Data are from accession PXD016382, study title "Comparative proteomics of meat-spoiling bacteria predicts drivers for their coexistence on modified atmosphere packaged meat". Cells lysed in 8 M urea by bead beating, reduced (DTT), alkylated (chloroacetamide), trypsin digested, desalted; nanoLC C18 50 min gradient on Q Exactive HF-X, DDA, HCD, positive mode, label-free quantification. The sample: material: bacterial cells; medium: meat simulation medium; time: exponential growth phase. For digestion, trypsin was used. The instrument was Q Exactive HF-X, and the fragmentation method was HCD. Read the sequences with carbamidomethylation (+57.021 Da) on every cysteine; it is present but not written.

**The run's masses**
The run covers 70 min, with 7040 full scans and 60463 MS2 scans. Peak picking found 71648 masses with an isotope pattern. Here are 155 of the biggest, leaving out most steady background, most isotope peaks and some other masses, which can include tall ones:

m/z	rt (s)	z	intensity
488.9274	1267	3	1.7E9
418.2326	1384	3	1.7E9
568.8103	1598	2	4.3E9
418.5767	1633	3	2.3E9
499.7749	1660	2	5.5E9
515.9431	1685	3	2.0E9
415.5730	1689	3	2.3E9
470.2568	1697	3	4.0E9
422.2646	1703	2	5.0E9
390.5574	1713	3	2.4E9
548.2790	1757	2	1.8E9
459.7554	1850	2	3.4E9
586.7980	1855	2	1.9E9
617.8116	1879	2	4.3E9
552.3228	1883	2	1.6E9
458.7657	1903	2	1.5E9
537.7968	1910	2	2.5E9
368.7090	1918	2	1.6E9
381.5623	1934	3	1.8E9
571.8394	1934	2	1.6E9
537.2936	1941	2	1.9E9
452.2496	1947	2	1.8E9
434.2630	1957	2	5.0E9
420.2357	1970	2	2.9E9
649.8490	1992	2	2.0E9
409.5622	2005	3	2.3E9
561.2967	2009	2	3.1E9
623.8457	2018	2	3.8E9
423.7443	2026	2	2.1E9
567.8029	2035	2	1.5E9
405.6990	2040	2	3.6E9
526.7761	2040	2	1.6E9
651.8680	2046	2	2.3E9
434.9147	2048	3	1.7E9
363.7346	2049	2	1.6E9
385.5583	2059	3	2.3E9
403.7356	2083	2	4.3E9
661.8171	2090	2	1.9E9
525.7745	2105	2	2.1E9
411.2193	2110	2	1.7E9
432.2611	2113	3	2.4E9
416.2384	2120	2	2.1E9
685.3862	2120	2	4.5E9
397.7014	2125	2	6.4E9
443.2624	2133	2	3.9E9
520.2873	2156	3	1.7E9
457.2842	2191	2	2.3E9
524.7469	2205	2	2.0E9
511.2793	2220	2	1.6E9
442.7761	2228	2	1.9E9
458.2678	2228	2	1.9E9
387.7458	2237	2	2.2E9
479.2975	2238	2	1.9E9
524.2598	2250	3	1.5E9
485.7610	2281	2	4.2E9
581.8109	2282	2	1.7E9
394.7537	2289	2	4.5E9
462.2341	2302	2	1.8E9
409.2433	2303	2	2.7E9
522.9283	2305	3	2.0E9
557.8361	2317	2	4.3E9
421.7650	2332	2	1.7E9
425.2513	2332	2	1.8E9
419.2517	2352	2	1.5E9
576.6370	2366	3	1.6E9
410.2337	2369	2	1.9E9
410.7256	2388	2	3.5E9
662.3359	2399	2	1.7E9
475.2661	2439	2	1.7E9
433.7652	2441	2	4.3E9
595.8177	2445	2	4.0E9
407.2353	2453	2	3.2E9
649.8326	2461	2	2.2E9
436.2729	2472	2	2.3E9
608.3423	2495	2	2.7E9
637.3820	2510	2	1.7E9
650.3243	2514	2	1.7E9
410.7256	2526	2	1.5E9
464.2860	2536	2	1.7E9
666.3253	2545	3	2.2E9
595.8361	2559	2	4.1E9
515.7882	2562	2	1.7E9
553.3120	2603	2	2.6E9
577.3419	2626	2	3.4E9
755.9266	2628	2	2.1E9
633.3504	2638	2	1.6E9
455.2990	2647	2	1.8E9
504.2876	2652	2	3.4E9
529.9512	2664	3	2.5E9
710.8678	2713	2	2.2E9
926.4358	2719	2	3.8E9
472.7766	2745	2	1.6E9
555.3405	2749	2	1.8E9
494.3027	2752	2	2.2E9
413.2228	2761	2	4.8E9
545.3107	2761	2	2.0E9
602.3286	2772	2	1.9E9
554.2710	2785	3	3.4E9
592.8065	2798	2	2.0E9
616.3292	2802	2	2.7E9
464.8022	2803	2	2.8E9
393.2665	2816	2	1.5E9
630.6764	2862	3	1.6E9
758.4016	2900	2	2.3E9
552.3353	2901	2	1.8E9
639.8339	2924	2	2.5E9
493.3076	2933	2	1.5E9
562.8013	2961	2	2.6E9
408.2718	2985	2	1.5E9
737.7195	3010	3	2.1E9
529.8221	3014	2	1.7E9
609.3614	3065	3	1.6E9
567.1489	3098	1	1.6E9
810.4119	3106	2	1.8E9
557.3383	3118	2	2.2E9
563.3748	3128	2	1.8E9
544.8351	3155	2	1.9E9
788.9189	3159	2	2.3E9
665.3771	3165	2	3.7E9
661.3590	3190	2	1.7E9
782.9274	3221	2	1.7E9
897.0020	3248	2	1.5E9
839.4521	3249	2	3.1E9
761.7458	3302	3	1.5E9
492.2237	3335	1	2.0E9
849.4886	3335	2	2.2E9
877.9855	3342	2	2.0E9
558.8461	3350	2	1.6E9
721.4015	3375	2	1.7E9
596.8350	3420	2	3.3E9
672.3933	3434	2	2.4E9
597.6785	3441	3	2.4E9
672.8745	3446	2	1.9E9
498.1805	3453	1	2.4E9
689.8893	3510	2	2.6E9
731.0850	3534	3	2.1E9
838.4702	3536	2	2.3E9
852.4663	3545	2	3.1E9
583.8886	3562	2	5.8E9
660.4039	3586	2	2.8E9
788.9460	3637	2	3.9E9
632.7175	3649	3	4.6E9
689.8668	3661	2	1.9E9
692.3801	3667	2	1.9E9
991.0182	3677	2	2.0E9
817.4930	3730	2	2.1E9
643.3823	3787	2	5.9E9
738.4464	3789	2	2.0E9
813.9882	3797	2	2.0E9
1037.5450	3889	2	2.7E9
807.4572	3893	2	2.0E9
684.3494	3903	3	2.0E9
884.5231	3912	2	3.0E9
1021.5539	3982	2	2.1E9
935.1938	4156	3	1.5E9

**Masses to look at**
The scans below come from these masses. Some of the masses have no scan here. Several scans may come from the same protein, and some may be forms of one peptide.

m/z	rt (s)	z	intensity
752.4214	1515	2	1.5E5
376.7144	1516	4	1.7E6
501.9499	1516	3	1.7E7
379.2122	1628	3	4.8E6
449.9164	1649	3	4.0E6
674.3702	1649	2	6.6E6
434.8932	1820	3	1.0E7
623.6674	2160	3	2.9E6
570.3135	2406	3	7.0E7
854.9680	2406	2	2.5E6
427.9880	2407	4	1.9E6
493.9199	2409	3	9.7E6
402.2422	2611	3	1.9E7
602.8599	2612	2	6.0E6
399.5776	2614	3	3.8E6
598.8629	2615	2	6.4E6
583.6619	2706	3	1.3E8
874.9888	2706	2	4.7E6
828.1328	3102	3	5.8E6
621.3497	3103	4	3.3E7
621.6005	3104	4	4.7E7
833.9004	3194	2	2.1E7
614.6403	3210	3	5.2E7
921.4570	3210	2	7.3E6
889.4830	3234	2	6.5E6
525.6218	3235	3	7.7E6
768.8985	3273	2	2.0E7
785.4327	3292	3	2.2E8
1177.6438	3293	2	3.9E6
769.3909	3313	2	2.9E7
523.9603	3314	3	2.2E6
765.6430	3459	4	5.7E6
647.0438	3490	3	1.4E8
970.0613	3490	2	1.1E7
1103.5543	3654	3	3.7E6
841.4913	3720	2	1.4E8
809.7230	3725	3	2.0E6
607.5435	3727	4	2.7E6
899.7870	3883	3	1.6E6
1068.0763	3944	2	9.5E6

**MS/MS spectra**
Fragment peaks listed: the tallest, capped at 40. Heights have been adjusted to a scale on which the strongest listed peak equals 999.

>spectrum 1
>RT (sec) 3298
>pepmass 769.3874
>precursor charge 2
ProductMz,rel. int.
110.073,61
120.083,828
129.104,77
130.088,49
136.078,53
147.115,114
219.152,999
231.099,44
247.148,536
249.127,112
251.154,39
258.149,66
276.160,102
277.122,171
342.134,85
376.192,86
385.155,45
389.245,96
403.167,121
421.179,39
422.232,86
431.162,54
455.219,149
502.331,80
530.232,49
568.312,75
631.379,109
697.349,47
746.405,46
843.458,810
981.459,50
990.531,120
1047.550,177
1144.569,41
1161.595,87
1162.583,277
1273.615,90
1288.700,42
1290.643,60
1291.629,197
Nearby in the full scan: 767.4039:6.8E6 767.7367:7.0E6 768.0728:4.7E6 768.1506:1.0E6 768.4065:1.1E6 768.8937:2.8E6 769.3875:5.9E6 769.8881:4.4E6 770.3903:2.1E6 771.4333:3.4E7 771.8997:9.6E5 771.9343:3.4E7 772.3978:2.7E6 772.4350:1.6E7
Candidate: VFEN(+0.98)GFPDELIEK
Confidence: very high, 99%
Fragment assignments:
- 120.083: Imm-F
- 129.104: y1-H2O
- 130.088: y1-NH3
- 147.115: y1
- 219.152: a2
- 247.148: b2
- 249.127: int FE-CO
- 258.149: y2-H2O
- 276.160: y2
- 277.122: int FE
- 342.134: int PDE
- 376.192: b3
- 389.245: y3
- 422.232: y7^2
- 455.219: int PDEL
- 502.331: y4
- 530.232: b5-H2O
- 631.379: y5
- 697.349: int PDELIE
- 746.405: y6
- 843.458: y7
- 990.531: y8
- 1047.550: y9
- 1144.569: y10-H2O
- 1162.583: y10
- 1273.615: y11-H2O
- 1291.629: y11

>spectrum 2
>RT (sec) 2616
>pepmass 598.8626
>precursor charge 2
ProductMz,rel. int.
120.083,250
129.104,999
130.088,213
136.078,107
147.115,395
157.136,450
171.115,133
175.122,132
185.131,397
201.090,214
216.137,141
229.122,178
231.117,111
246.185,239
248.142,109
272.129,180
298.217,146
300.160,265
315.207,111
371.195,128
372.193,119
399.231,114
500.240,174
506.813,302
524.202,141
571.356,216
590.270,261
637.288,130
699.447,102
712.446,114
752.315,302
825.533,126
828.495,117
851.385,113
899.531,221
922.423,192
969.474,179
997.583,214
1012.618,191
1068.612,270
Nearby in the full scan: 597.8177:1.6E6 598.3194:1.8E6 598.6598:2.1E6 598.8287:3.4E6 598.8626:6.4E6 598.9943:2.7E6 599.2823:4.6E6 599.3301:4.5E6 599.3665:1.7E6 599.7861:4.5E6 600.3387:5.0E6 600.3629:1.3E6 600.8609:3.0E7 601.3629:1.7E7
Candidate: KAGDIIPEVVR
Confidence: high, 90%
Fragment assignments:
- 175.122: y1
- 372.193: b4
- 712.446: y6
- 825.533: y7
- 997.583: y9
- 1068.612: y10
Likely also present: QFAVDICGCK/2 at m/z 599.28, with y1 147.115, y4 524.202, y5 637.288, y6 752.315, y7 851.385, y8 922.423

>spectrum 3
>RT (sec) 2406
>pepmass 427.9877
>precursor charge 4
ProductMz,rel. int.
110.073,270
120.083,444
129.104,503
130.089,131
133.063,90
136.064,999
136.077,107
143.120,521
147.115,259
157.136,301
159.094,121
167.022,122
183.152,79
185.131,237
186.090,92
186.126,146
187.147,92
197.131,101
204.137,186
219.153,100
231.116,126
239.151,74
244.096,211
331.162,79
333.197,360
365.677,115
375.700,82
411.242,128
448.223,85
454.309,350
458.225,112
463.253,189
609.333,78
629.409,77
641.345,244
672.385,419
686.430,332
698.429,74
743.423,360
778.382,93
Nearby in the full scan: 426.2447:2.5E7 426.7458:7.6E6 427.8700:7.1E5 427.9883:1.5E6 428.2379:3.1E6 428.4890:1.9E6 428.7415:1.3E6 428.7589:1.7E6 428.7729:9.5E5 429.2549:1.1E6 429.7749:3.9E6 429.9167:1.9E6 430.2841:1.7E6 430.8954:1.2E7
Candidate: DQKPLVIHATSADWK
Confidence: high, 90%
Fragment assignments:
- 110.073: Imm-H
- 129.104: y1-H2O
- 130.089: y1-NH3
- 147.115: y1
- 159.094: Imm-W
- 244.096: b2
- 333.197: y2
- 448.223: y3
- 458.225: y8^2
- 778.382: y7

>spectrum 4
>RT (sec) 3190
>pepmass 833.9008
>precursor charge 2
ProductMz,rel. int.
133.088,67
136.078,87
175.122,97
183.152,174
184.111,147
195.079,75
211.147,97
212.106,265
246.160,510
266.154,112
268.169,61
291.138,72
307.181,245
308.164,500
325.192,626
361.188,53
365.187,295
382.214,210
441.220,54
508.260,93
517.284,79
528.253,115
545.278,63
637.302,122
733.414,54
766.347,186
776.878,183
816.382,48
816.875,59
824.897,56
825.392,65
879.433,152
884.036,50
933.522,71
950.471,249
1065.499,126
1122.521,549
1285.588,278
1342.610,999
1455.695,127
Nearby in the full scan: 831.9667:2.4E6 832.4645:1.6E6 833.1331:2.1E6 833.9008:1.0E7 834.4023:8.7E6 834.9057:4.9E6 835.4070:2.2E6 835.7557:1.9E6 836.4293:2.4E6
Candidate: NPIGYGDALEEFDAR
Confidence: very high, 99%
Fragment assignments:
- 136.078: Imm-Y
- 175.122: y1
- 183.152: int PI-CO
- 184.111: a2
- 195.079: b2-NH3
- 211.147: int PI
- 212.106: b2
- 246.160: y2
- 268.169: int PIG
- 307.181: b3-H2O
- 308.164: b3-NH3
- 325.192: b3
- 361.188: y3
- 365.187: b4-NH3
- 382.214: b4
- 508.260: y4
- 517.284: a5
- 528.253: b5-NH3
- 545.278: b5
- 637.302: y5
- 766.347: y6
- 776.878: y14^2
- 824.897: precursor-H2O^2
- 825.392: precursor-NH3^2
- 879.433: y7
- 950.471: y8
- 1065.499: y9
- 1122.521: y10
- 1285.588: y11
- 1342.610: y12
- 1455.695: y13

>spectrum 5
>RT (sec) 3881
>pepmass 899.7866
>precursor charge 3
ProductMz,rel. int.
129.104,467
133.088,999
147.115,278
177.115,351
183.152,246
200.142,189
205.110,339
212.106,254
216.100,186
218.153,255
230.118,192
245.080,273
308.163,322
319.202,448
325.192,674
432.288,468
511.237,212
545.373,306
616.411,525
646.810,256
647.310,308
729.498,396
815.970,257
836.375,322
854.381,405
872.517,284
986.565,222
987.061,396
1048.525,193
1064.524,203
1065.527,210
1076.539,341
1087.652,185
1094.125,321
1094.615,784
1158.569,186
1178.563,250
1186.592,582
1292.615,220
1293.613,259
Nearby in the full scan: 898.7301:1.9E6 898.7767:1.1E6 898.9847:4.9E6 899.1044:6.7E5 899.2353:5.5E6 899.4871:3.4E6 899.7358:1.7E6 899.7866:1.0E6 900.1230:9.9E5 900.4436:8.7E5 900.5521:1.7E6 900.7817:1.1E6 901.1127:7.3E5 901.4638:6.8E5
Candidate: no confident match

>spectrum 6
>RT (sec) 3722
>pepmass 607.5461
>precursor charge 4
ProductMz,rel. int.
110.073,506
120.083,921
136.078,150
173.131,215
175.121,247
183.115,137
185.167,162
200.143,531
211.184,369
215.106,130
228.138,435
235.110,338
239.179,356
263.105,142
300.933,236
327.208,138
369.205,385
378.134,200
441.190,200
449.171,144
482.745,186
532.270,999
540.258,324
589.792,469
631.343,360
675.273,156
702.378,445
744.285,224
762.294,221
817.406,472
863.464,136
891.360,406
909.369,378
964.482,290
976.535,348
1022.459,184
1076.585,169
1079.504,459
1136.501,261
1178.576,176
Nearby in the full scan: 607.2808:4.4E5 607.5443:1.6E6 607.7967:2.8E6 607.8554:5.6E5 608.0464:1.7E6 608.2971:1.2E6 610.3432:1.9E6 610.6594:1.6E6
Candidate: SDFHGMSFLNLVDFDAVYGHR
Confidence: very high, 99%
Fragment assignments:
- 110.073: Imm-H
- 120.083: Imm-F
- 136.078: Imm-Y
- 175.121: y1
- 200.143: int LN-CO
- 215.106: int VD
- 228.138: int LN
- 235.110: int SF
- 263.105: int DF
- 327.208: int NLV
- 369.205: y3
- 378.134: int DFD
- 449.171: int DFDA
- 482.745: y8^2
- 532.270: y4
- 540.258: y9^2
- 589.792: y10^2
- 631.343: y5
- 702.378: y6
- 744.285: b7-H2O
- 762.294: b7
- 817.406: y7
- 891.360: b8-H2O
- 909.369: b8
- 964.482: y8
- 1022.459: b9
- 1079.504: y9
- 1136.501: b10
- 1178.576: y10

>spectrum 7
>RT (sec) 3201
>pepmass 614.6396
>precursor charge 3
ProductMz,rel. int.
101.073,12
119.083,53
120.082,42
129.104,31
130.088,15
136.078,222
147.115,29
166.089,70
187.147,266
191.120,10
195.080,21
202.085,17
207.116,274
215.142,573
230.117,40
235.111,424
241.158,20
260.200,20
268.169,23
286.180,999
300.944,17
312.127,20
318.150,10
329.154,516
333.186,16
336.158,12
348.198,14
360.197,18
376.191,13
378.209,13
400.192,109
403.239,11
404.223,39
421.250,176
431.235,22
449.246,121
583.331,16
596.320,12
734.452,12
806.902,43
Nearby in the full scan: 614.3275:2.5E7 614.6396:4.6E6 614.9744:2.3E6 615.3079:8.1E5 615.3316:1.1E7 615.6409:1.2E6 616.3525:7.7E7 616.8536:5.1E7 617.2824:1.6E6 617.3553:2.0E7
Candidate: TQSNMDGMDKFVEVLK
Confidence: high, 90%
Fragment assignments:
- 101.073: Imm-Q
- 120.082: Imm-F
- 129.104: y1-H2O
- 130.088: y1-NH3
- 147.115: y1
- 230.117: b2
- 260.200: y2
- 583.331: y10^2
- 734.452: y6
- 806.902: y14^2

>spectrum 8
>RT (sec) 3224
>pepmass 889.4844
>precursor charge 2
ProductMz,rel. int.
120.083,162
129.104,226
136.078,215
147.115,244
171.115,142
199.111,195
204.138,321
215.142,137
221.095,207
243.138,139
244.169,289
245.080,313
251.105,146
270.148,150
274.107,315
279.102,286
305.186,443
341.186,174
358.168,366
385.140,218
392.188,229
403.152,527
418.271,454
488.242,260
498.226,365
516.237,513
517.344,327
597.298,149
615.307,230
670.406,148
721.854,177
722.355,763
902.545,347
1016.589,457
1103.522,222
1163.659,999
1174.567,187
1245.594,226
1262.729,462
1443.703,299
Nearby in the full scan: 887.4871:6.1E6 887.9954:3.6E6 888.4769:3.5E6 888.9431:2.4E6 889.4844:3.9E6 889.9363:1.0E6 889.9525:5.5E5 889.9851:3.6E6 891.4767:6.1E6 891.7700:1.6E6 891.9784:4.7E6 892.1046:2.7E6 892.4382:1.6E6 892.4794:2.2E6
Candidate: SADELVFNGQTVVLTGK
Confidence: very high, 99%
Fragment assignments:
- 120.083: Imm-F
- 129.104: y1-H2O
- 147.115: y1
- 204.138: y2
- 215.142: int LT
- 243.138: int EL
- 245.080: int DE
- 274.107: b3
- 305.186: y3
- 358.168: int DEL
- 385.140: b4-H2O
- 403.152: b4
- 418.271: y4
- 488.242: a5
- 498.226: b5-H2O
- 516.237: b5
- 517.344: y5
- 597.298: b6-H2O
- 615.307: b6
- 902.545: y9
- 1016.589: y10
- 1163.659: y11
- 1262.729: y12

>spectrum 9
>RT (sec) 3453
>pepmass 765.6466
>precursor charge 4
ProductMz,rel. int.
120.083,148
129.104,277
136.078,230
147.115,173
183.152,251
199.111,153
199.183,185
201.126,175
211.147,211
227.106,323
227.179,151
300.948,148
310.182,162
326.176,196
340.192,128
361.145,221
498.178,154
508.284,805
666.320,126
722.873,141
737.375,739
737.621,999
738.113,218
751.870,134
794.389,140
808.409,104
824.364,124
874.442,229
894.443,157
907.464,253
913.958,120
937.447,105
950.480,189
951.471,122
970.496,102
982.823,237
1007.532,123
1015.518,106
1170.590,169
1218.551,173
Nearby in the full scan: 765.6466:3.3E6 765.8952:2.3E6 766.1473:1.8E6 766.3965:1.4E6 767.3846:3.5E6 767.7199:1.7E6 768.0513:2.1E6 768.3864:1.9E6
Candidate: LPEVFANMKEDDLLIITADHGNDPTYK
Confidence: high, 90%
Fragment assignments:
- 120.083: Imm-F
- 129.104: y1-H2O
- 136.078: Imm-Y
- 147.115: y1
- 183.152: a2
- 211.147: b2
- 310.182: y2
- 326.176: int PEV
- 340.192: b3
- 508.284: y4
- 666.320: y12^2
- 722.873: y13^2
- 751.870: b13^2
- 794.389: y7
- 808.409: b14^2
- 874.442: y23^3
- 907.464: y24^3
- 950.480: y25^3
- 982.823: y26^3
- 1007.532: b18^2
- 1015.518: y18^2
- 1218.551: y11

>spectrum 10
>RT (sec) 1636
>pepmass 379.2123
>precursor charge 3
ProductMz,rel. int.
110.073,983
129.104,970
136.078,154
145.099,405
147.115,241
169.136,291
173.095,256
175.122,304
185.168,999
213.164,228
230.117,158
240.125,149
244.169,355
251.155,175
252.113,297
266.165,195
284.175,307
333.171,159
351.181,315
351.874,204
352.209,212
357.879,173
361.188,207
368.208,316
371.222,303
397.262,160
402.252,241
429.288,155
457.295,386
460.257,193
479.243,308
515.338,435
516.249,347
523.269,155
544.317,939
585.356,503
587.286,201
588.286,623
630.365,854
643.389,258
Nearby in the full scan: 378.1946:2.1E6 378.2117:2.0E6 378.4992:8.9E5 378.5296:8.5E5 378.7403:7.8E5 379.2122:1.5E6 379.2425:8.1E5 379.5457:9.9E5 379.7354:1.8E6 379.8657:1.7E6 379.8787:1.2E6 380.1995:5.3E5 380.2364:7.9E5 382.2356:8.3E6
Candidate: HNVQM(+15.99)LIHK
Confidence: very high, 99%
Fragment assignments:
- 110.073: Imm-H
- 129.104: y1-H2O
- 147.115: y1
- 240.125: b4^2
- 252.113: b2
- 266.165: y2-H2O
- 284.175: y2
- 333.171: b3-H2O
- 351.181: b3
- 357.879: precursor-CH4SO^3
- 397.262: y3
- 479.243: b4

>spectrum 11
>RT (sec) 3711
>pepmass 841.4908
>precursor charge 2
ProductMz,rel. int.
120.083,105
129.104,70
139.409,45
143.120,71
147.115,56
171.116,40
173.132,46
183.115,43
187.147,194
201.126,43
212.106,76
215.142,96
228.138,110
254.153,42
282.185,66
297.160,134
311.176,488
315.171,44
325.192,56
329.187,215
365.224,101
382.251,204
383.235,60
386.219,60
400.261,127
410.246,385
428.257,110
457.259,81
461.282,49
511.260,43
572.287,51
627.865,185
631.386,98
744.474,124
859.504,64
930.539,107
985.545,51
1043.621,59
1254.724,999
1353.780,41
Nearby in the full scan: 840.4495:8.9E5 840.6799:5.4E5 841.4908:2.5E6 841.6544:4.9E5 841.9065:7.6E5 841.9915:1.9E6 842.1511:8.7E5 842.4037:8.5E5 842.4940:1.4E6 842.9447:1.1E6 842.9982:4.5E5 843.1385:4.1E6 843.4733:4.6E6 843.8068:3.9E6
Candidate: GGLTVPNLADLGLSNIK
Confidence: very high, 99%
Fragment assignments:
- 129.104: y1-H2O
- 143.120: int GL-CO
- 147.115: y1
- 171.116: int GL
- 173.132: int TV-CO
- 183.115: int TV-H2O
- 187.147: int LT-CO
- 201.126: int TV
- 212.106: int PN
- 215.142: int LT
- 228.138: b3
- 297.160: int LSN-H2O
- 311.176: b4-H2O
- 315.171: int LSN
- 325.192: int PNL
- 329.187: b4
- 400.261: a5
- 410.246: b5-H2O
- 428.257: b5
- 457.259: y9-NH3^2
- 461.282: y4
- 511.260: int PNLAD
- 627.865: y12^2
- 631.386: y6
- 744.474: y7
- 859.504: y8
- 930.539: y9
- 1043.621: y10
- 1254.724: y12

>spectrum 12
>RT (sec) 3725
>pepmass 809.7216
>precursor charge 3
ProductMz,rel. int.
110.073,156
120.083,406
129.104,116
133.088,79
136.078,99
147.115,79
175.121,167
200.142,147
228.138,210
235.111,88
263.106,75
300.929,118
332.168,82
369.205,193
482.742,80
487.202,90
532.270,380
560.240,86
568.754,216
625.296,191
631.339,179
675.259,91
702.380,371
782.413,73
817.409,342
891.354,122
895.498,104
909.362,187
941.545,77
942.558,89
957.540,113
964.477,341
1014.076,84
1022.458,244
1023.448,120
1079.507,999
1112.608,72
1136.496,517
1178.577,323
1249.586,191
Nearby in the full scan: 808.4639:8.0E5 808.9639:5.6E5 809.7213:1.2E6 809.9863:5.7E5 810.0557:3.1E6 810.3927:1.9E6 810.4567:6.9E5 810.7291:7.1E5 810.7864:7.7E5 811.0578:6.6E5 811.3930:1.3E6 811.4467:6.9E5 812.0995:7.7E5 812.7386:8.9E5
The same neutral mass as scan 6, at another charge and at about the same time. The peaks in common include scan 6's y4, y5, y6, y7, y8, y8^2, y9 and y10.
Candidate: SDFHGMSFLNLVDFDAVYGHR
Confidence: very high, 99%
Fragment assignments:
- 110.073: Imm-H
- 120.083: Imm-F
- 136.078: Imm-Y
- 175.121: y1
- 200.142: int LN-CO
- 228.138: int LN
- 235.111: int SF
- 263.106: int DF
- 369.205: y3
- 482.742: y8^2
- 487.202: b4
- 532.270: y4
- 560.240: b10-NH3^2
- 568.754: b10^2
- 625.296: b11^2
- 631.339: y5
- 675.259: b6
- 702.380: y6
- 817.409: y7
- 891.354: b8-H2O
- 909.362: b8
- 964.477: y8
- 1022.458: b9
- 1079.507: y9
- 1136.496: b10
- 1178.577: y10
- 1249.586: b11

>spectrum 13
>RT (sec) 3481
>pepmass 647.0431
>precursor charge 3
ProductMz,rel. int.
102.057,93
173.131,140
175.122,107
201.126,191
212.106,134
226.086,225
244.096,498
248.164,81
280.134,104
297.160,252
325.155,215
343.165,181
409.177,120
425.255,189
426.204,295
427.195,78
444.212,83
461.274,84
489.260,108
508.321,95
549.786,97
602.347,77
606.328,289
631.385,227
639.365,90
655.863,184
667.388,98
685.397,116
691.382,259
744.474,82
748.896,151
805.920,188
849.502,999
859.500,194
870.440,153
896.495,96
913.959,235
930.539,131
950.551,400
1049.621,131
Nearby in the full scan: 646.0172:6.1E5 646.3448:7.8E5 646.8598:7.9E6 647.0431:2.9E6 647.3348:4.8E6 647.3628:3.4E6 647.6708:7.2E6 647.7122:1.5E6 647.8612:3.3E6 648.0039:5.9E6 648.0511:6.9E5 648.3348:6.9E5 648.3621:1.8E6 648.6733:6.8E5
Relative to scan 11, the neutral mass is about 257.14 Da heavier. Recurring here: scan 11's y4, y6, y7, y8 and y9. Shifted by that mass: scan 11's b5 to 685.397 (b7 here).
Candidate: EKGGLTVPNLADLGLSNIK
Confidence: high, 90%
Fragment assignments:
- 102.057: a1
- 297.160: b3-H2O
- 461.274: y4
- 631.385: y6
- 667.388: b7-H2O
- 685.397: b7
- 744.474: y7
- 859.500: y8
- 896.495: b9
- 930.539: y9

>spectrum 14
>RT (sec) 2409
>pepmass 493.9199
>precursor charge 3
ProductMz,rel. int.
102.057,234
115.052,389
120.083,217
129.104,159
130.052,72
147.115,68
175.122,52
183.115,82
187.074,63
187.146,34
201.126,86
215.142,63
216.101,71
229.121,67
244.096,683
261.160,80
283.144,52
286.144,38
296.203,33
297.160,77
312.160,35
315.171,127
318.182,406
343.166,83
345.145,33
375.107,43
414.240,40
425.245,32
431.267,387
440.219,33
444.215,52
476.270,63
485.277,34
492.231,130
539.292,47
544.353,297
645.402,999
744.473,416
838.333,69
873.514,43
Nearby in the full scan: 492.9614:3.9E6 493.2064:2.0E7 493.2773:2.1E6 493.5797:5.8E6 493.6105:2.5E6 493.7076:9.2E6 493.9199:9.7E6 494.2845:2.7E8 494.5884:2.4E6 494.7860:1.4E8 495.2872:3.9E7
Candidate: EITREDPYMLGR
Confidence: high, 90%
Fragment assignments:
- 102.057: a1
- 175.122: y1
- 215.142: a2
- 315.171: b5^2
- 476.270: y4

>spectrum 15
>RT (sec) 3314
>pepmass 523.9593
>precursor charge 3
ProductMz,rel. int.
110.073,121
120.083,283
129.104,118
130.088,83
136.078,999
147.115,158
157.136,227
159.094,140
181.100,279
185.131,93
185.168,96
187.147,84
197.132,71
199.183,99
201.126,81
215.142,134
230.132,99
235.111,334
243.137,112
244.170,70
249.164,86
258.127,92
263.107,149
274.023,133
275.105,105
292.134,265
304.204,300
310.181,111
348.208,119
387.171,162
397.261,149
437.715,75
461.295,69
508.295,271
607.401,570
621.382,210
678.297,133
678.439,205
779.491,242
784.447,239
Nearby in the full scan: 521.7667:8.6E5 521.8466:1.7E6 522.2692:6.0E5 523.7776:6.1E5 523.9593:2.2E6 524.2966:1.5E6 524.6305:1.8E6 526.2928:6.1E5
Candidate: YQWAELTAPLHLK
Confidence: very high, 99%
Fragment assignments:
- 110.073: Imm-H
- 129.104: y1-H2O
- 130.088: y1-NH3
- 136.078: Imm-Y
- 147.115: y1
- 159.094: Imm-W
- 187.147: int LT-CO
- 197.132: int LT-H2O
- 215.142: int LT
- 230.132: int WA-CO
- 243.137: int EL
- 258.127: int WA
- 275.105: b2-NH3
- 292.134: b2
- 304.204: y5^2
- 348.208: int PLH
- 387.171: int WAE
- 397.261: y3
- 461.295: int PLHL
- 607.401: y5
- 678.297: b5
- 678.439: y6
- 779.491: y7

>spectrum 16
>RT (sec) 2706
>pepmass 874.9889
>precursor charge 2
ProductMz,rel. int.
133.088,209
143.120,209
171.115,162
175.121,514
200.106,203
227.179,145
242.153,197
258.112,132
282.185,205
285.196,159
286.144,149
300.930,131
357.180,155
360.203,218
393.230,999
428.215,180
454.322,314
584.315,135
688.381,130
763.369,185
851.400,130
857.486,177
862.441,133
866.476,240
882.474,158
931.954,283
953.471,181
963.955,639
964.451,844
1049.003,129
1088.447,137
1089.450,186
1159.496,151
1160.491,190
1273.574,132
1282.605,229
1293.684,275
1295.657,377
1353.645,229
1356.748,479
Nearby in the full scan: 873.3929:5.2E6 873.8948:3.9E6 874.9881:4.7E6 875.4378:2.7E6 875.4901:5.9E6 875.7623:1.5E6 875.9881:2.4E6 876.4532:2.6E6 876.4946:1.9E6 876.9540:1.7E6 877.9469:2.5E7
Candidate: IIARPYLGTNAADFAR
Confidence: high, 90%
Fragment assignments:
- 175.121: y1
- 227.179: b2
- 258.112: int AAD
- 393.230: y3
- 454.322: b4
- 866.476: precursor-NH3^2
- 1295.657: y12
- 1356.748: b13

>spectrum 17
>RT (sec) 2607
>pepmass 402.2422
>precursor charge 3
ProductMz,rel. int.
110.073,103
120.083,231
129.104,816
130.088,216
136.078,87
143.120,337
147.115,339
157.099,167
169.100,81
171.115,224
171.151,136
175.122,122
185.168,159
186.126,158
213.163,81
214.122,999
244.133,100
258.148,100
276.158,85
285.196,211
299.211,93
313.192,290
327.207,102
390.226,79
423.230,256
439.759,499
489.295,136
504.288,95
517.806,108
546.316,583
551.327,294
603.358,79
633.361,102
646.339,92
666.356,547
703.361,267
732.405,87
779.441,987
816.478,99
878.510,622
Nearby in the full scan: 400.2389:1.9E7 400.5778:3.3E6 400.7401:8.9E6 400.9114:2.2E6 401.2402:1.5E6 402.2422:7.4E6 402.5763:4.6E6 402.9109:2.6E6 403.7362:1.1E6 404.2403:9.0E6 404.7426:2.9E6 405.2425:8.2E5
Candidate: IGGVVLDKFEK
Confidence: very high, 99%
Fragment assignments:
- 120.083: Imm-F
- 129.104: y1-H2O
- 130.088: y1-NH3
- 143.120: a2
- 147.115: y1
- 157.099: int GV
- 171.115: b2
- 185.168: int VL-CO
- 213.163: int VL
- 214.122: int GGV
- 244.133: int DK
- 258.148: y2-H2O
- 276.158: y2
- 299.211: a4
- 313.192: int GGVV
- 327.207: b4
- 390.226: y6^2
- 423.230: y3
- 439.759: y7^2
- 489.295: y8^2
- 504.288: int LDKF
- 517.806: y9^2
- 546.316: y10^2
- 551.327: y4
- 666.356: y5
- 779.441: y6
- 878.510: y7

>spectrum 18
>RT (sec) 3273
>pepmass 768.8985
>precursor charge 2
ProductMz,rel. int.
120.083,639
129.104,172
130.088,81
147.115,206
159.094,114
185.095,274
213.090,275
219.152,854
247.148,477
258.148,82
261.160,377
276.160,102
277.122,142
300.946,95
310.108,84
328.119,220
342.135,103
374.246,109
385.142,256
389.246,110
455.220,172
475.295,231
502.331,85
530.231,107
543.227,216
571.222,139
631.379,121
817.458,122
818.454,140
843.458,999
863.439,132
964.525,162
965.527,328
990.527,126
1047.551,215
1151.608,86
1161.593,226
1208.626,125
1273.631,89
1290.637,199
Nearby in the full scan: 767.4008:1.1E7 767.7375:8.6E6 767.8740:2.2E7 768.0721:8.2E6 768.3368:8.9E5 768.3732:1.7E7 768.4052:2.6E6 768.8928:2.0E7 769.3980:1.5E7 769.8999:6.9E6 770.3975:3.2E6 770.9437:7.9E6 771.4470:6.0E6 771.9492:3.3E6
Compared with scan 1, this peptide measures about 0.98 Da lighter. Shared peaks include that scan's y1, y2, y3, y4, y5, y7, y8 and y9. Moved by the same mass: that scan's y10 to 1161.593, y11 to 1290.637.
Candidate: VFENGFPDELIEK
Confidence: high, 90%
Fragment assignments:
- 120.083: Imm-F
- 129.104: y1-H2O
- 130.088: y1-NH3
- 147.115: y1
- 219.152: a2
- 247.148: b2
- 258.148: y2-H2O
- 276.160: y2
- 277.122: int FE
- 342.135: int PDE
- 389.246: y3
- 455.220: int PDEL
- 502.331: y4
- 530.231: b5-NH3
- 631.379: y5
- 843.458: y7
- 990.527: y8
- 1047.551: y9
- 1161.593: y10
- 1290.637: y11
Likely also present: DPDGWFDQVTINK/2 at m/z 767.88, with b2 213.090, y2 261.160, b3 328.119, y3 374.246, b4 385.142, y4 475.295, b5 571.222, y7 817.458, y8 964.525

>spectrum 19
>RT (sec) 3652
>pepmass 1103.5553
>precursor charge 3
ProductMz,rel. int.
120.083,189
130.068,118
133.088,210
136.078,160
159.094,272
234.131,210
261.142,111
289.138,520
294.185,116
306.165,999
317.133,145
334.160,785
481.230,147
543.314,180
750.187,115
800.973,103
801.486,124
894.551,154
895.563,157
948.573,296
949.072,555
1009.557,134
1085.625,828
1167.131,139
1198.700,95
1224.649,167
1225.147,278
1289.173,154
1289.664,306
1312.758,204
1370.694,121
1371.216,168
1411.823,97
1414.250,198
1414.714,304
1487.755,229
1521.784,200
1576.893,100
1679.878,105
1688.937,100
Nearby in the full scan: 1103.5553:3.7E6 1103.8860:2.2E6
Candidate: WFFSYEDSDIETVNYVNIPVNRPVEFK at M+1
Confidence: high, 90%
Fragment assignments:
- 120.083: Imm-F
- 136.078: Imm-Y
- 159.094: Imm-W
- 294.185: y2
- 306.165: a2
- 334.160: b2
- 481.230: b3
- 543.314: y9^2
- 1009.557: y17^2
- 1085.625: y9
- 1167.131: y20^2
- 1198.700: y10
- 1224.649: y21^2
- 1225.147: y21^2 M+1
- 1289.173: y22^2
- 1289.664: y22^2 M+1
- 1312.758: y11
- 1370.694: y23^2
- 1411.823: y12
- 1487.755: y25^2
- 1688.937: y14

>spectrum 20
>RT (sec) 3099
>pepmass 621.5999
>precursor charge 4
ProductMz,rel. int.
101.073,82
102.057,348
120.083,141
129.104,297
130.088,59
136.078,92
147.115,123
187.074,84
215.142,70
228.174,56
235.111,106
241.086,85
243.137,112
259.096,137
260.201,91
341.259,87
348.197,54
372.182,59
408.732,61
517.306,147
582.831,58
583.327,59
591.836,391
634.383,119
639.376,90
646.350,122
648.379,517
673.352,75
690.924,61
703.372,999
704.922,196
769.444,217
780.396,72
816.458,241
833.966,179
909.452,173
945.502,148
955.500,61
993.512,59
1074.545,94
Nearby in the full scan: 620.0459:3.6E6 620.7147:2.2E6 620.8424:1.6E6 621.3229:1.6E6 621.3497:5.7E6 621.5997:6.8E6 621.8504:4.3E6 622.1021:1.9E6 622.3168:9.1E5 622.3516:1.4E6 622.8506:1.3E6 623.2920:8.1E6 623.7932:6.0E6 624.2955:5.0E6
Candidate: KVIGNKPASGTEILEELGEEQLK at M+1
Confidence: very high, 99%
Fragment assignments:
- 101.073: Imm-Q
- 102.057: Imm-E
- 129.104: y1-H2O
- 130.088: y1-NH3
- 147.115: y1
- 187.074: int GE
- 215.142: int EI-CO
- 228.174: b2
- 241.086: int EE-H2O
- 243.137: int EI
- 259.096: int EE
- 260.201: y2
- 341.259: b3
- 372.182: int LEE
- 408.732: y7^2
- 517.306: y4
- 582.831: b12-H2O^2
- 583.327: b12-NH3^2
- 591.836: b12^2
- 639.376: b13-H2O^2
- 646.350: y5
- 648.379: b13^2
- 703.372: y6
- 704.922: b14^2
- 769.444: b15^2
- 816.458: y7
- 833.966: b16^2
- 945.502: y8
- 1074.545: y9

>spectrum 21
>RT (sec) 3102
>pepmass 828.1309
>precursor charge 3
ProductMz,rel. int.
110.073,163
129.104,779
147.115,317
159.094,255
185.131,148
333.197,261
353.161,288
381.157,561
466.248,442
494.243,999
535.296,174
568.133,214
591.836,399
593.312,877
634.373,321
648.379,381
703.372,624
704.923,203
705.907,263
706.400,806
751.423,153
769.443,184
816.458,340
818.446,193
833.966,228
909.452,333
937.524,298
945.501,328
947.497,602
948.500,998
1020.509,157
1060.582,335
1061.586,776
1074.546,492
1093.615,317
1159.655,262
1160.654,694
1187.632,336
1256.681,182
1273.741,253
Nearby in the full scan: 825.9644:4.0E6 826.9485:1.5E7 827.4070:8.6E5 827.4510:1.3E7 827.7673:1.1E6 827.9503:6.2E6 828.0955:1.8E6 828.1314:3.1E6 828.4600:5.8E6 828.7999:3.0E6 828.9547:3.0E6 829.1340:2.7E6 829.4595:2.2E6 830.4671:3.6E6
Candidate: KVIGNKPASGTEILEELGEEQLK
Confidence: high, 90%
Fragment assignments:
- 129.104: y1-H2O
- 147.115: y1
- 591.836: b12^2
- 648.379: b13^2
- 703.372: y6
- 704.923: b14^2
- 769.443: b15^2
- 816.458: y7
- 833.966: b16^2
- 945.501: y8
- 1074.546: y9
- 1187.632: y10

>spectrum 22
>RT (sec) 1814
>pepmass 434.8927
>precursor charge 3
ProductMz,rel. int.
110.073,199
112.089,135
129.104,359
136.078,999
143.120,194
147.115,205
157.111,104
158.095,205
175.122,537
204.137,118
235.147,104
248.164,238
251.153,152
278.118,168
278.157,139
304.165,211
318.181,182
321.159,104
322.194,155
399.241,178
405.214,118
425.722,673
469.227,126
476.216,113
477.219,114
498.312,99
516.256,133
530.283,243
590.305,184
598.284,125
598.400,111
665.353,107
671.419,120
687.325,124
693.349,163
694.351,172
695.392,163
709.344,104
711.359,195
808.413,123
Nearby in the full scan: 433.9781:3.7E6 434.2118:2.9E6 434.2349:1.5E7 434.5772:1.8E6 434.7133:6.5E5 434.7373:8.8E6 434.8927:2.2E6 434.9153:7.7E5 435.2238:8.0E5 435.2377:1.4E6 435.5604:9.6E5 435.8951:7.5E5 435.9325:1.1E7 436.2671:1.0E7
Candidate: ASLHNADYINGK
Confidence: high, 90%
Fragment assignments:
- 110.073: Imm-H
- 129.104: y1-H2O
- 136.078: Imm-Y
- 147.115: y1
- 204.137: y2
- 318.181: y3
- 516.256: y9^2

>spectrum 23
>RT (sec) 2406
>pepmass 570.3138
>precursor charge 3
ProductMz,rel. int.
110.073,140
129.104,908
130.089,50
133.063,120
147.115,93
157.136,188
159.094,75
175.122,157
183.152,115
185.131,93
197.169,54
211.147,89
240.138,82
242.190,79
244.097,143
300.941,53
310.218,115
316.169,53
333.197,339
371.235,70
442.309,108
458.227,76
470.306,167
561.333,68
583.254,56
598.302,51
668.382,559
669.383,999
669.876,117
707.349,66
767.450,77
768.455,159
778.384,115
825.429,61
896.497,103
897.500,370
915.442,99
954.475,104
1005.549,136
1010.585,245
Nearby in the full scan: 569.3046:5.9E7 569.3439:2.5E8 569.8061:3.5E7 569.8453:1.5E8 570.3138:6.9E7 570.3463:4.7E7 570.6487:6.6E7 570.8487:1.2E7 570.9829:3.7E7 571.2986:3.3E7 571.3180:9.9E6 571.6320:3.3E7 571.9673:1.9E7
Same neutral mass as scan 3, at another charge and at about the same time. Recurring here: scan 3's b2, y1, y2, y7 and y8^2.
Candidate: DQKPLVIHATSADWK
Confidence: high, 90%
Fragment assignments:
- 110.073: Imm-H
- 129.104: y1-H2O
- 130.089: y1-NH3
- 147.115: y1
- 159.094: Imm-W
- 244.097: b2
- 316.169: y2-NH3
- 333.197: y2
- 458.227: y8^2
- 707.349: y6
- 778.384: y7
- 915.442: y8
Likely also present: KLEVPAPIDR/2 at m/z 569.34, with y1 175.122, b2 242.190, b3 371.235, b4 470.306, y6 668.382, y7 767.450, y8 896.497

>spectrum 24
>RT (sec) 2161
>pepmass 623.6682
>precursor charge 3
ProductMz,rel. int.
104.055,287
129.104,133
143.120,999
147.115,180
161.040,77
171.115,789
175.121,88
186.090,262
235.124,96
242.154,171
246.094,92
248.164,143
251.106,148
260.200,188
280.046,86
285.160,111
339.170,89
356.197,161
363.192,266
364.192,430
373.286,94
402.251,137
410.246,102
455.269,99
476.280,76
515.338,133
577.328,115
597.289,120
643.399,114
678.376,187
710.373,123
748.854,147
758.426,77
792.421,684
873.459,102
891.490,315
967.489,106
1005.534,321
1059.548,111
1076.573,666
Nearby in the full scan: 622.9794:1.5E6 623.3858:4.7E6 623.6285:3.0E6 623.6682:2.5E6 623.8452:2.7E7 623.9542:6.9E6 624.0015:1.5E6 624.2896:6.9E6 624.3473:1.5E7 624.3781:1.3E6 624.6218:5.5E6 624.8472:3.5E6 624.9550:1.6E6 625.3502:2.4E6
Candidate: RYNYIPLNPHNPNQK at M+1
Confidence: very low, 30%
Fragment assignments:
- 147.115: y1
- 235.124: y4-NH3^2
- 597.289: b4
- 710.373: b5

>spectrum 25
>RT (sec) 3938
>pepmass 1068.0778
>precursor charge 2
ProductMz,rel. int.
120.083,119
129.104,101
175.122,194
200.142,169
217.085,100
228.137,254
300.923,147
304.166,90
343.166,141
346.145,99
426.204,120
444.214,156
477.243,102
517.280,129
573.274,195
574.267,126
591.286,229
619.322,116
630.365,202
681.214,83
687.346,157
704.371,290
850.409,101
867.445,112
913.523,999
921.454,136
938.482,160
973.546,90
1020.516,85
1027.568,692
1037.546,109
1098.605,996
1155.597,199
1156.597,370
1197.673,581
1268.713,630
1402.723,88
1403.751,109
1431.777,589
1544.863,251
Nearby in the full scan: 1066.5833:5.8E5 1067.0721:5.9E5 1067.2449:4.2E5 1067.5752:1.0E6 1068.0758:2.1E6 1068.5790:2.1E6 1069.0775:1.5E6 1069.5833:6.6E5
Candidate: NLDTFLYAVANPSVLNVER
Confidence: very high, 99%
Fragment assignments:
- 120.083: Imm-F
- 175.122: y1
- 200.142: a2
- 217.085: int DT
- 228.137: b2
- 304.166: y2
- 343.166: b3
- 426.204: b4-H2O
- 444.214: b4
- 477.243: int LDTF
- 517.280: y4
- 573.274: b5-H2O
- 591.286: b5
- 630.365: y5
- 687.346: b6-NH3
- 704.371: b6
- 850.409: b7-NH3
- 867.445: b7
- 913.523: y8
- 921.454: b8-NH3
- 938.482: b8
- 1020.516: b9-NH3
- 1027.568: y9
- 1037.546: b9
- 1098.605: y10
- 1197.673: y11
- 1268.713: y12
- 1431.777: y13
- 1544.863: y14

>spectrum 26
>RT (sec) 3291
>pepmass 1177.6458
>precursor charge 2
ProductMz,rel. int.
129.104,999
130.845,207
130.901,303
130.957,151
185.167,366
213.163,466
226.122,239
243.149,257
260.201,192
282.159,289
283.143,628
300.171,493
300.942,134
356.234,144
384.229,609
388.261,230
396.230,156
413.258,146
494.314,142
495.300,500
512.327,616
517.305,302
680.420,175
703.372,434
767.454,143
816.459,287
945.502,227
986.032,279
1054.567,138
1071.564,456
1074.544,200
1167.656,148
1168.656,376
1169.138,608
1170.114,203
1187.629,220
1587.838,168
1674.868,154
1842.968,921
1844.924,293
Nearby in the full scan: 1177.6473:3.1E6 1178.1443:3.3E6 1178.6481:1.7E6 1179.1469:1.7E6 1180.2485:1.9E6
Against scan 21, the neutral mass is about 128.09 Da lighter. Recurring here: that scan's y6, y7, y8, y9 and y10.
Candidate: VIGNKPASGTEILEELGEEQLK
Confidence: very high, 99%
Fragment assignments:
- 129.104: y1-H2O
- 185.167: a2
- 213.163: b2
- 243.149: int NK
- 260.201: y2
- 300.171: int GNK
- 356.234: a4
- 384.229: b4
- 388.261: y3
- 413.258: int IGNK
- 494.314: b5-H2O
- 495.300: b5-NH3
- 512.327: b5
- 517.305: y4
- 680.420: b7
- 703.372: y6
- 767.454: b8
- 816.459: y7
- 945.502: y8
- 986.032: y18^2
- 1054.567: b11
- 1071.564: y20^2
- 1074.544: y9
- 1167.656: b12
- 1169.138: precursor-NH3^2
- 1187.629: y10
- 1587.838: y14
- 1674.868: y15
- 1842.968: y17

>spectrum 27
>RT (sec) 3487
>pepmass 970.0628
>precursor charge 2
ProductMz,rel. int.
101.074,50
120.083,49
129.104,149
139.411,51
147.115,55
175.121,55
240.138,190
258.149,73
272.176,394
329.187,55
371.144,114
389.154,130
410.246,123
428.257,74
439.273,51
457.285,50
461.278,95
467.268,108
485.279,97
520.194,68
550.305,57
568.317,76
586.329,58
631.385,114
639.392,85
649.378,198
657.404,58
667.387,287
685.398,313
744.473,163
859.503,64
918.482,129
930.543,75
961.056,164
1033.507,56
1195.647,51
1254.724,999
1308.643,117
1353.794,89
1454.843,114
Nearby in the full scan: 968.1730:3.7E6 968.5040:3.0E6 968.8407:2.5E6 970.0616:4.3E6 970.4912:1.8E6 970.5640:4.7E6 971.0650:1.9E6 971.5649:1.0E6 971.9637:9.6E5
The same neutral mass as scan 13, at another charge and at about the same time. Recurring here: that scan's b7, y4, y6, y7, y8 and y9.
Candidate: EKGGLTVPNLADLGLSNIK
Confidence: very high, 98%
Fragment assignments:
- 129.104: y1-H2O
- 147.115: y1
- 240.138: b2-H2O
- 258.149: b2
- 329.187: int GGLT
- 428.257: int LSNI
- 457.285: a5
- 461.278: y4
- 467.268: b5-H2O
- 485.279: b5
- 568.317: b6-H2O
- 586.329: b6
- 631.385: y6
- 657.404: a7
- 667.387: b7-H2O
- 685.398: b7
- 744.473: y7
- 859.503: y8
- 930.543: y9
- 961.056: precursor-H2O^2
- 1195.647: b12
- 1254.724: y12
- 1353.794: y13
- 1454.843: y14
Likely also present: EMQMIFQDPYASLDPR/2 at m/z 970.96, with y1 175.121, y2 272.176, b3 389.154, b4 520.194, y8 918.482, y9 1033.507, y11 1308.643

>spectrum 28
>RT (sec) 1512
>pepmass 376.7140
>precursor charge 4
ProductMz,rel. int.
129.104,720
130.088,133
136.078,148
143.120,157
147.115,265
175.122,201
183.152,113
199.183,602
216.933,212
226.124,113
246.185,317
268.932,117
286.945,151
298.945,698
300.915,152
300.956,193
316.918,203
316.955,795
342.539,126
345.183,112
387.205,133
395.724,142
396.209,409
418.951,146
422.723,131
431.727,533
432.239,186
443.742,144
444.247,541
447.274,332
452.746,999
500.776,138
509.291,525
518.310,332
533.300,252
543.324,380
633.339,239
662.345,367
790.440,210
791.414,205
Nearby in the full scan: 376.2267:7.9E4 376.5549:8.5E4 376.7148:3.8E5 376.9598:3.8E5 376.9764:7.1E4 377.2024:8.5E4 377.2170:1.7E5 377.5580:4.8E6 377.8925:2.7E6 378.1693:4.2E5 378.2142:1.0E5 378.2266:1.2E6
Candidate: KTDVVVAGTDAGSKR
Confidence: very high, 99%
Fragment assignments:
- 175.122: y1
- 345.183: b3
- 387.205: y8-H2O^2
- 396.209: y8^2
- 422.723: y9-H2O^2
- 431.727: y9^2
- 444.247: b4
- 447.274: y4
- 518.310: y5
- 543.324: b5
- 633.339: y6
- 791.414: y8

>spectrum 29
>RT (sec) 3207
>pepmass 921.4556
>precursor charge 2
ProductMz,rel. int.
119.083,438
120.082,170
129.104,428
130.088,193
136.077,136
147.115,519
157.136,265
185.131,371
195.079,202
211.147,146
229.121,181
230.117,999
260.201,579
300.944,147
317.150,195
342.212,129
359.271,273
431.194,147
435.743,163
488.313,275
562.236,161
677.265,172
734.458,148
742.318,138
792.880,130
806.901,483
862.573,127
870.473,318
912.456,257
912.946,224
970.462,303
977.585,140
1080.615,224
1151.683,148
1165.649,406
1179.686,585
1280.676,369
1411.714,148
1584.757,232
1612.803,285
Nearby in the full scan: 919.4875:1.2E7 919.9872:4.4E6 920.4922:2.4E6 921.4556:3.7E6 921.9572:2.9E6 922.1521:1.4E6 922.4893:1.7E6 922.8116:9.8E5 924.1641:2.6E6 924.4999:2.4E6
Same neutral mass as scan 7, in a different charge state and at about the same time. Shared peaks include scan 7's b2, y1, y2, y6 and y14^2.
Candidate: TQSNMDGMDKFVEVLK
Confidence: very high, 99%
Fragment assignments:
- 120.082: Imm-F
- 129.104: y1-H2O
- 130.088: y1-NH3
- 147.115: y1
- 229.121: int VE
- 230.117: b2
- 260.201: y2
- 317.150: b3
- 359.271: y3
- 431.194: b4
- 488.313: y4
- 562.236: b5
- 677.265: b6
- 734.458: y6
- 742.318: b13^2
- 806.901: y14^2
- 912.456: precursor-H2O^2
- 912.946: precursor-NH3^2
- 977.585: y8
- 1165.649: y10
- 1280.676: y11
- 1411.714: y12
- 1612.803: y14

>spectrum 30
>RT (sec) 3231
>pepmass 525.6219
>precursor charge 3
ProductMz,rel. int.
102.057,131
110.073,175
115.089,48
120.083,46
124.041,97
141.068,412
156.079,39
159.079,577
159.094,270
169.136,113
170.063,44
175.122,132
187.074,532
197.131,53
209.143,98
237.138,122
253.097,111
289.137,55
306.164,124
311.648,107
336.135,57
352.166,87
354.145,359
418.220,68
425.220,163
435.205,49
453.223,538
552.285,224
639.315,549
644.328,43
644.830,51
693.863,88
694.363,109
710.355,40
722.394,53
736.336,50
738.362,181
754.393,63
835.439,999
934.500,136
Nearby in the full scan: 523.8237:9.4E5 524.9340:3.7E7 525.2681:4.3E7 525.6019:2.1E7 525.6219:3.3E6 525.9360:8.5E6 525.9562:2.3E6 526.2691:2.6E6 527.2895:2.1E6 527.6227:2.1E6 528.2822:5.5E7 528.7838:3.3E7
Candidate: VVHSIEGVMEYIAK
Confidence: low, 60%
Fragment assignments:
- 110.073: Imm-H
- 418.220: y7-H2O^2
- 722.394: b7
- 754.393: y6
- 835.439: y7-H2O
- 934.500: b9-H2O

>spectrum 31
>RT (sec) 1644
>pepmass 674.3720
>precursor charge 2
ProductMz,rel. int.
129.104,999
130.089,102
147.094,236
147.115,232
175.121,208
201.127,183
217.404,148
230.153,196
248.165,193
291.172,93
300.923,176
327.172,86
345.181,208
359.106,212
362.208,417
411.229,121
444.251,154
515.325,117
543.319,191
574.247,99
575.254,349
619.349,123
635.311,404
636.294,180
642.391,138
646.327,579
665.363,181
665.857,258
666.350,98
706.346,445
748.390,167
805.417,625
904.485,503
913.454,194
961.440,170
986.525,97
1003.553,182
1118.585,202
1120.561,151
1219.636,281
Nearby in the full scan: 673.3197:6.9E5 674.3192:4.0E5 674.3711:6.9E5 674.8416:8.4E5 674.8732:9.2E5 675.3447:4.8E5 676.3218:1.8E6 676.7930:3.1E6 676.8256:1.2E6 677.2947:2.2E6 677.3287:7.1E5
Against scan 28, this peptide measures about 156.10 Da lighter. Shared peaks include that scan's b3, b4 and b5. Moved by the same mass: scan 28's y4 to 291.172 (y3 here), y5 to 362.208 (y4 here), y8 to 635.311 (y7 here).
Candidate: KTDVVVAGTDAGSK
Confidence: very high, 99%
Fragment assignments:
- 129.104: y1-H2O
- 130.089: y1-NH3
- 147.115: y1
- 230.153: b2
- 291.172: y3
- 327.172: b3-H2O
- 345.181: b3
- 362.208: y4
- 444.251: b4
- 515.325: a5
- 543.319: b5
- 635.311: y7
- 642.391: b6
- 665.363: precursor-H2O^2
- 665.857: precursor-NH3^2
- 706.346: y8
- 805.417: y9
- 904.485: y10
- 986.525: b10
- 1003.553: y11
- 1118.585: y12
- 1219.636: y13

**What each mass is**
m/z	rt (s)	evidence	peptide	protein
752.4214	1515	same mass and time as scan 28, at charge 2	KTDVVVAGTDAGSKR	ligA
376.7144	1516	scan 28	KTDVVVAGTDAGSKR	ligA
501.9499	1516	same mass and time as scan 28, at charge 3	KTDVVVAGTDAGSKR	ligA
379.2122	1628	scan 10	HNVQM(+15.99)LIHK	Putative leucine permease (A0A2X0S0A2)
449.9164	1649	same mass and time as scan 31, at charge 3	KTDVVVAGTDAGSK	ligA
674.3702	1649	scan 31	KTDVVVAGTDAGSK	ligA
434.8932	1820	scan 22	ASLHNADYINGK	ligA
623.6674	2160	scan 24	RYNYIPLNPHNPNQK at M+1 (only a guess)	qoxA, if the peptide is right
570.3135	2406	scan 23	DQKPLVIHATSADWK	qoxA
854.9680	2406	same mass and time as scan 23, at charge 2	DQKPLVIHATSADWK	qoxA
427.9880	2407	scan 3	DQKPLVIHATSADWK	qoxA
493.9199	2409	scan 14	EITREDPYMLGR	deoB
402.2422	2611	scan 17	IGGVVLDKFEK	ligA
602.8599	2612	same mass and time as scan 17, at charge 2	IGGVVLDKFEK	ligA
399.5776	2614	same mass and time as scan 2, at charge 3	KAGDIIPEVVR	ligA
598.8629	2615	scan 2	KAGDIIPEVVR	ligA
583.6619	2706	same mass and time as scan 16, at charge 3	IIARPYLGTNAADFAR	deoB
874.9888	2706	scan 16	IIARPYLGTNAADFAR	deoB
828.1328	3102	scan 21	KVIGNKPASGTEILEELGEEQLK	deoB
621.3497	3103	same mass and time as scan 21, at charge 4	KVIGNKPASGTEILEELGEEQLK	deoB
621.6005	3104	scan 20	KVIGNKPASGTEILEELGEEQLK at M+1	deoB
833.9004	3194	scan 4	NPIGYGDALEEFDAR	deoB
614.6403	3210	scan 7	TQSNMDGMDKFVEVLK	deoB
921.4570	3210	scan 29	TQSNMDGMDKFVEVLK	deoB
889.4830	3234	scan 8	SADELVFNGQTVVLTGK	ligA
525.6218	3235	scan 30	VVHSIEGVMEYIAK (uncertain)	ligA, if the peptide is right
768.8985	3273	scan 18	VFENGFPDELIEK	deoB
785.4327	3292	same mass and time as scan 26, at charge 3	VIGNKPASGTEILEELGEEQLK	deoB
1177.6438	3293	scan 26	VIGNKPASGTEILEELGEEQLK	deoB
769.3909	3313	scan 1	VFEN(+0.98)GFPDELIEK	deoB
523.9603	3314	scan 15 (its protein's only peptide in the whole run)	YQWAELTAPLHLK	GNAT family N-acetyltransferase (A0A1D2KTP5) (rests on one peptide)
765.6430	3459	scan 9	LPEVFANMKEDDLLIITADHGNDPTYK	deoB
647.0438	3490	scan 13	EKGGLTVPNLADLGLSNIK	deoB
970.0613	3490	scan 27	EKGGLTVPNLADLGLSNIK	deoB
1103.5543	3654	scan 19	WFFSYEDSDIETVNYVNIPVNRPVEFK at M+1	qoxA
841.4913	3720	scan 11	GGLTVPNLADLGLSNIK	deoB
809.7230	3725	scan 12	SDFHGMSFLNLVDFDAVYGHR	deoB
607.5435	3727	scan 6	SDFHGMSFLNLVDFDAVYGHR	deoB
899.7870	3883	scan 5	unlabelled	-
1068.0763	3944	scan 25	NLDTFLYAVANPSVLNVER	ligA

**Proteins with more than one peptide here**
- Scans 1, 4, 6, 7, 9, 11, 12, 13, 14, 16, 18, 20, 21, 26, 27 and 29: 11 peptides of Phosphopentomutase (deoB, A0A1D2KBN2). These scans cover residues 41-59, 104-116, 124-146, 183-210, 258-294 and 296-337 of its 394 residues.
- Scans 2, 8, 17, 22, 25, 28 and 31: 7 peptides of DNA ligase (ligA, A0A1D2LXL3). These scans cover residues 59-69, 212-230, 348-359, 371-381, 585-601 and 628-642 of its 670 residues. Scan 30 may belong here too.
- Scans 3, 19 and 23: 2 peptides of Quinol oxidase subunit 2 (qoxA, A0A1D2L6J8). These scans cover residues 122-163 of its 336 residues. Scan 24 may belong here too.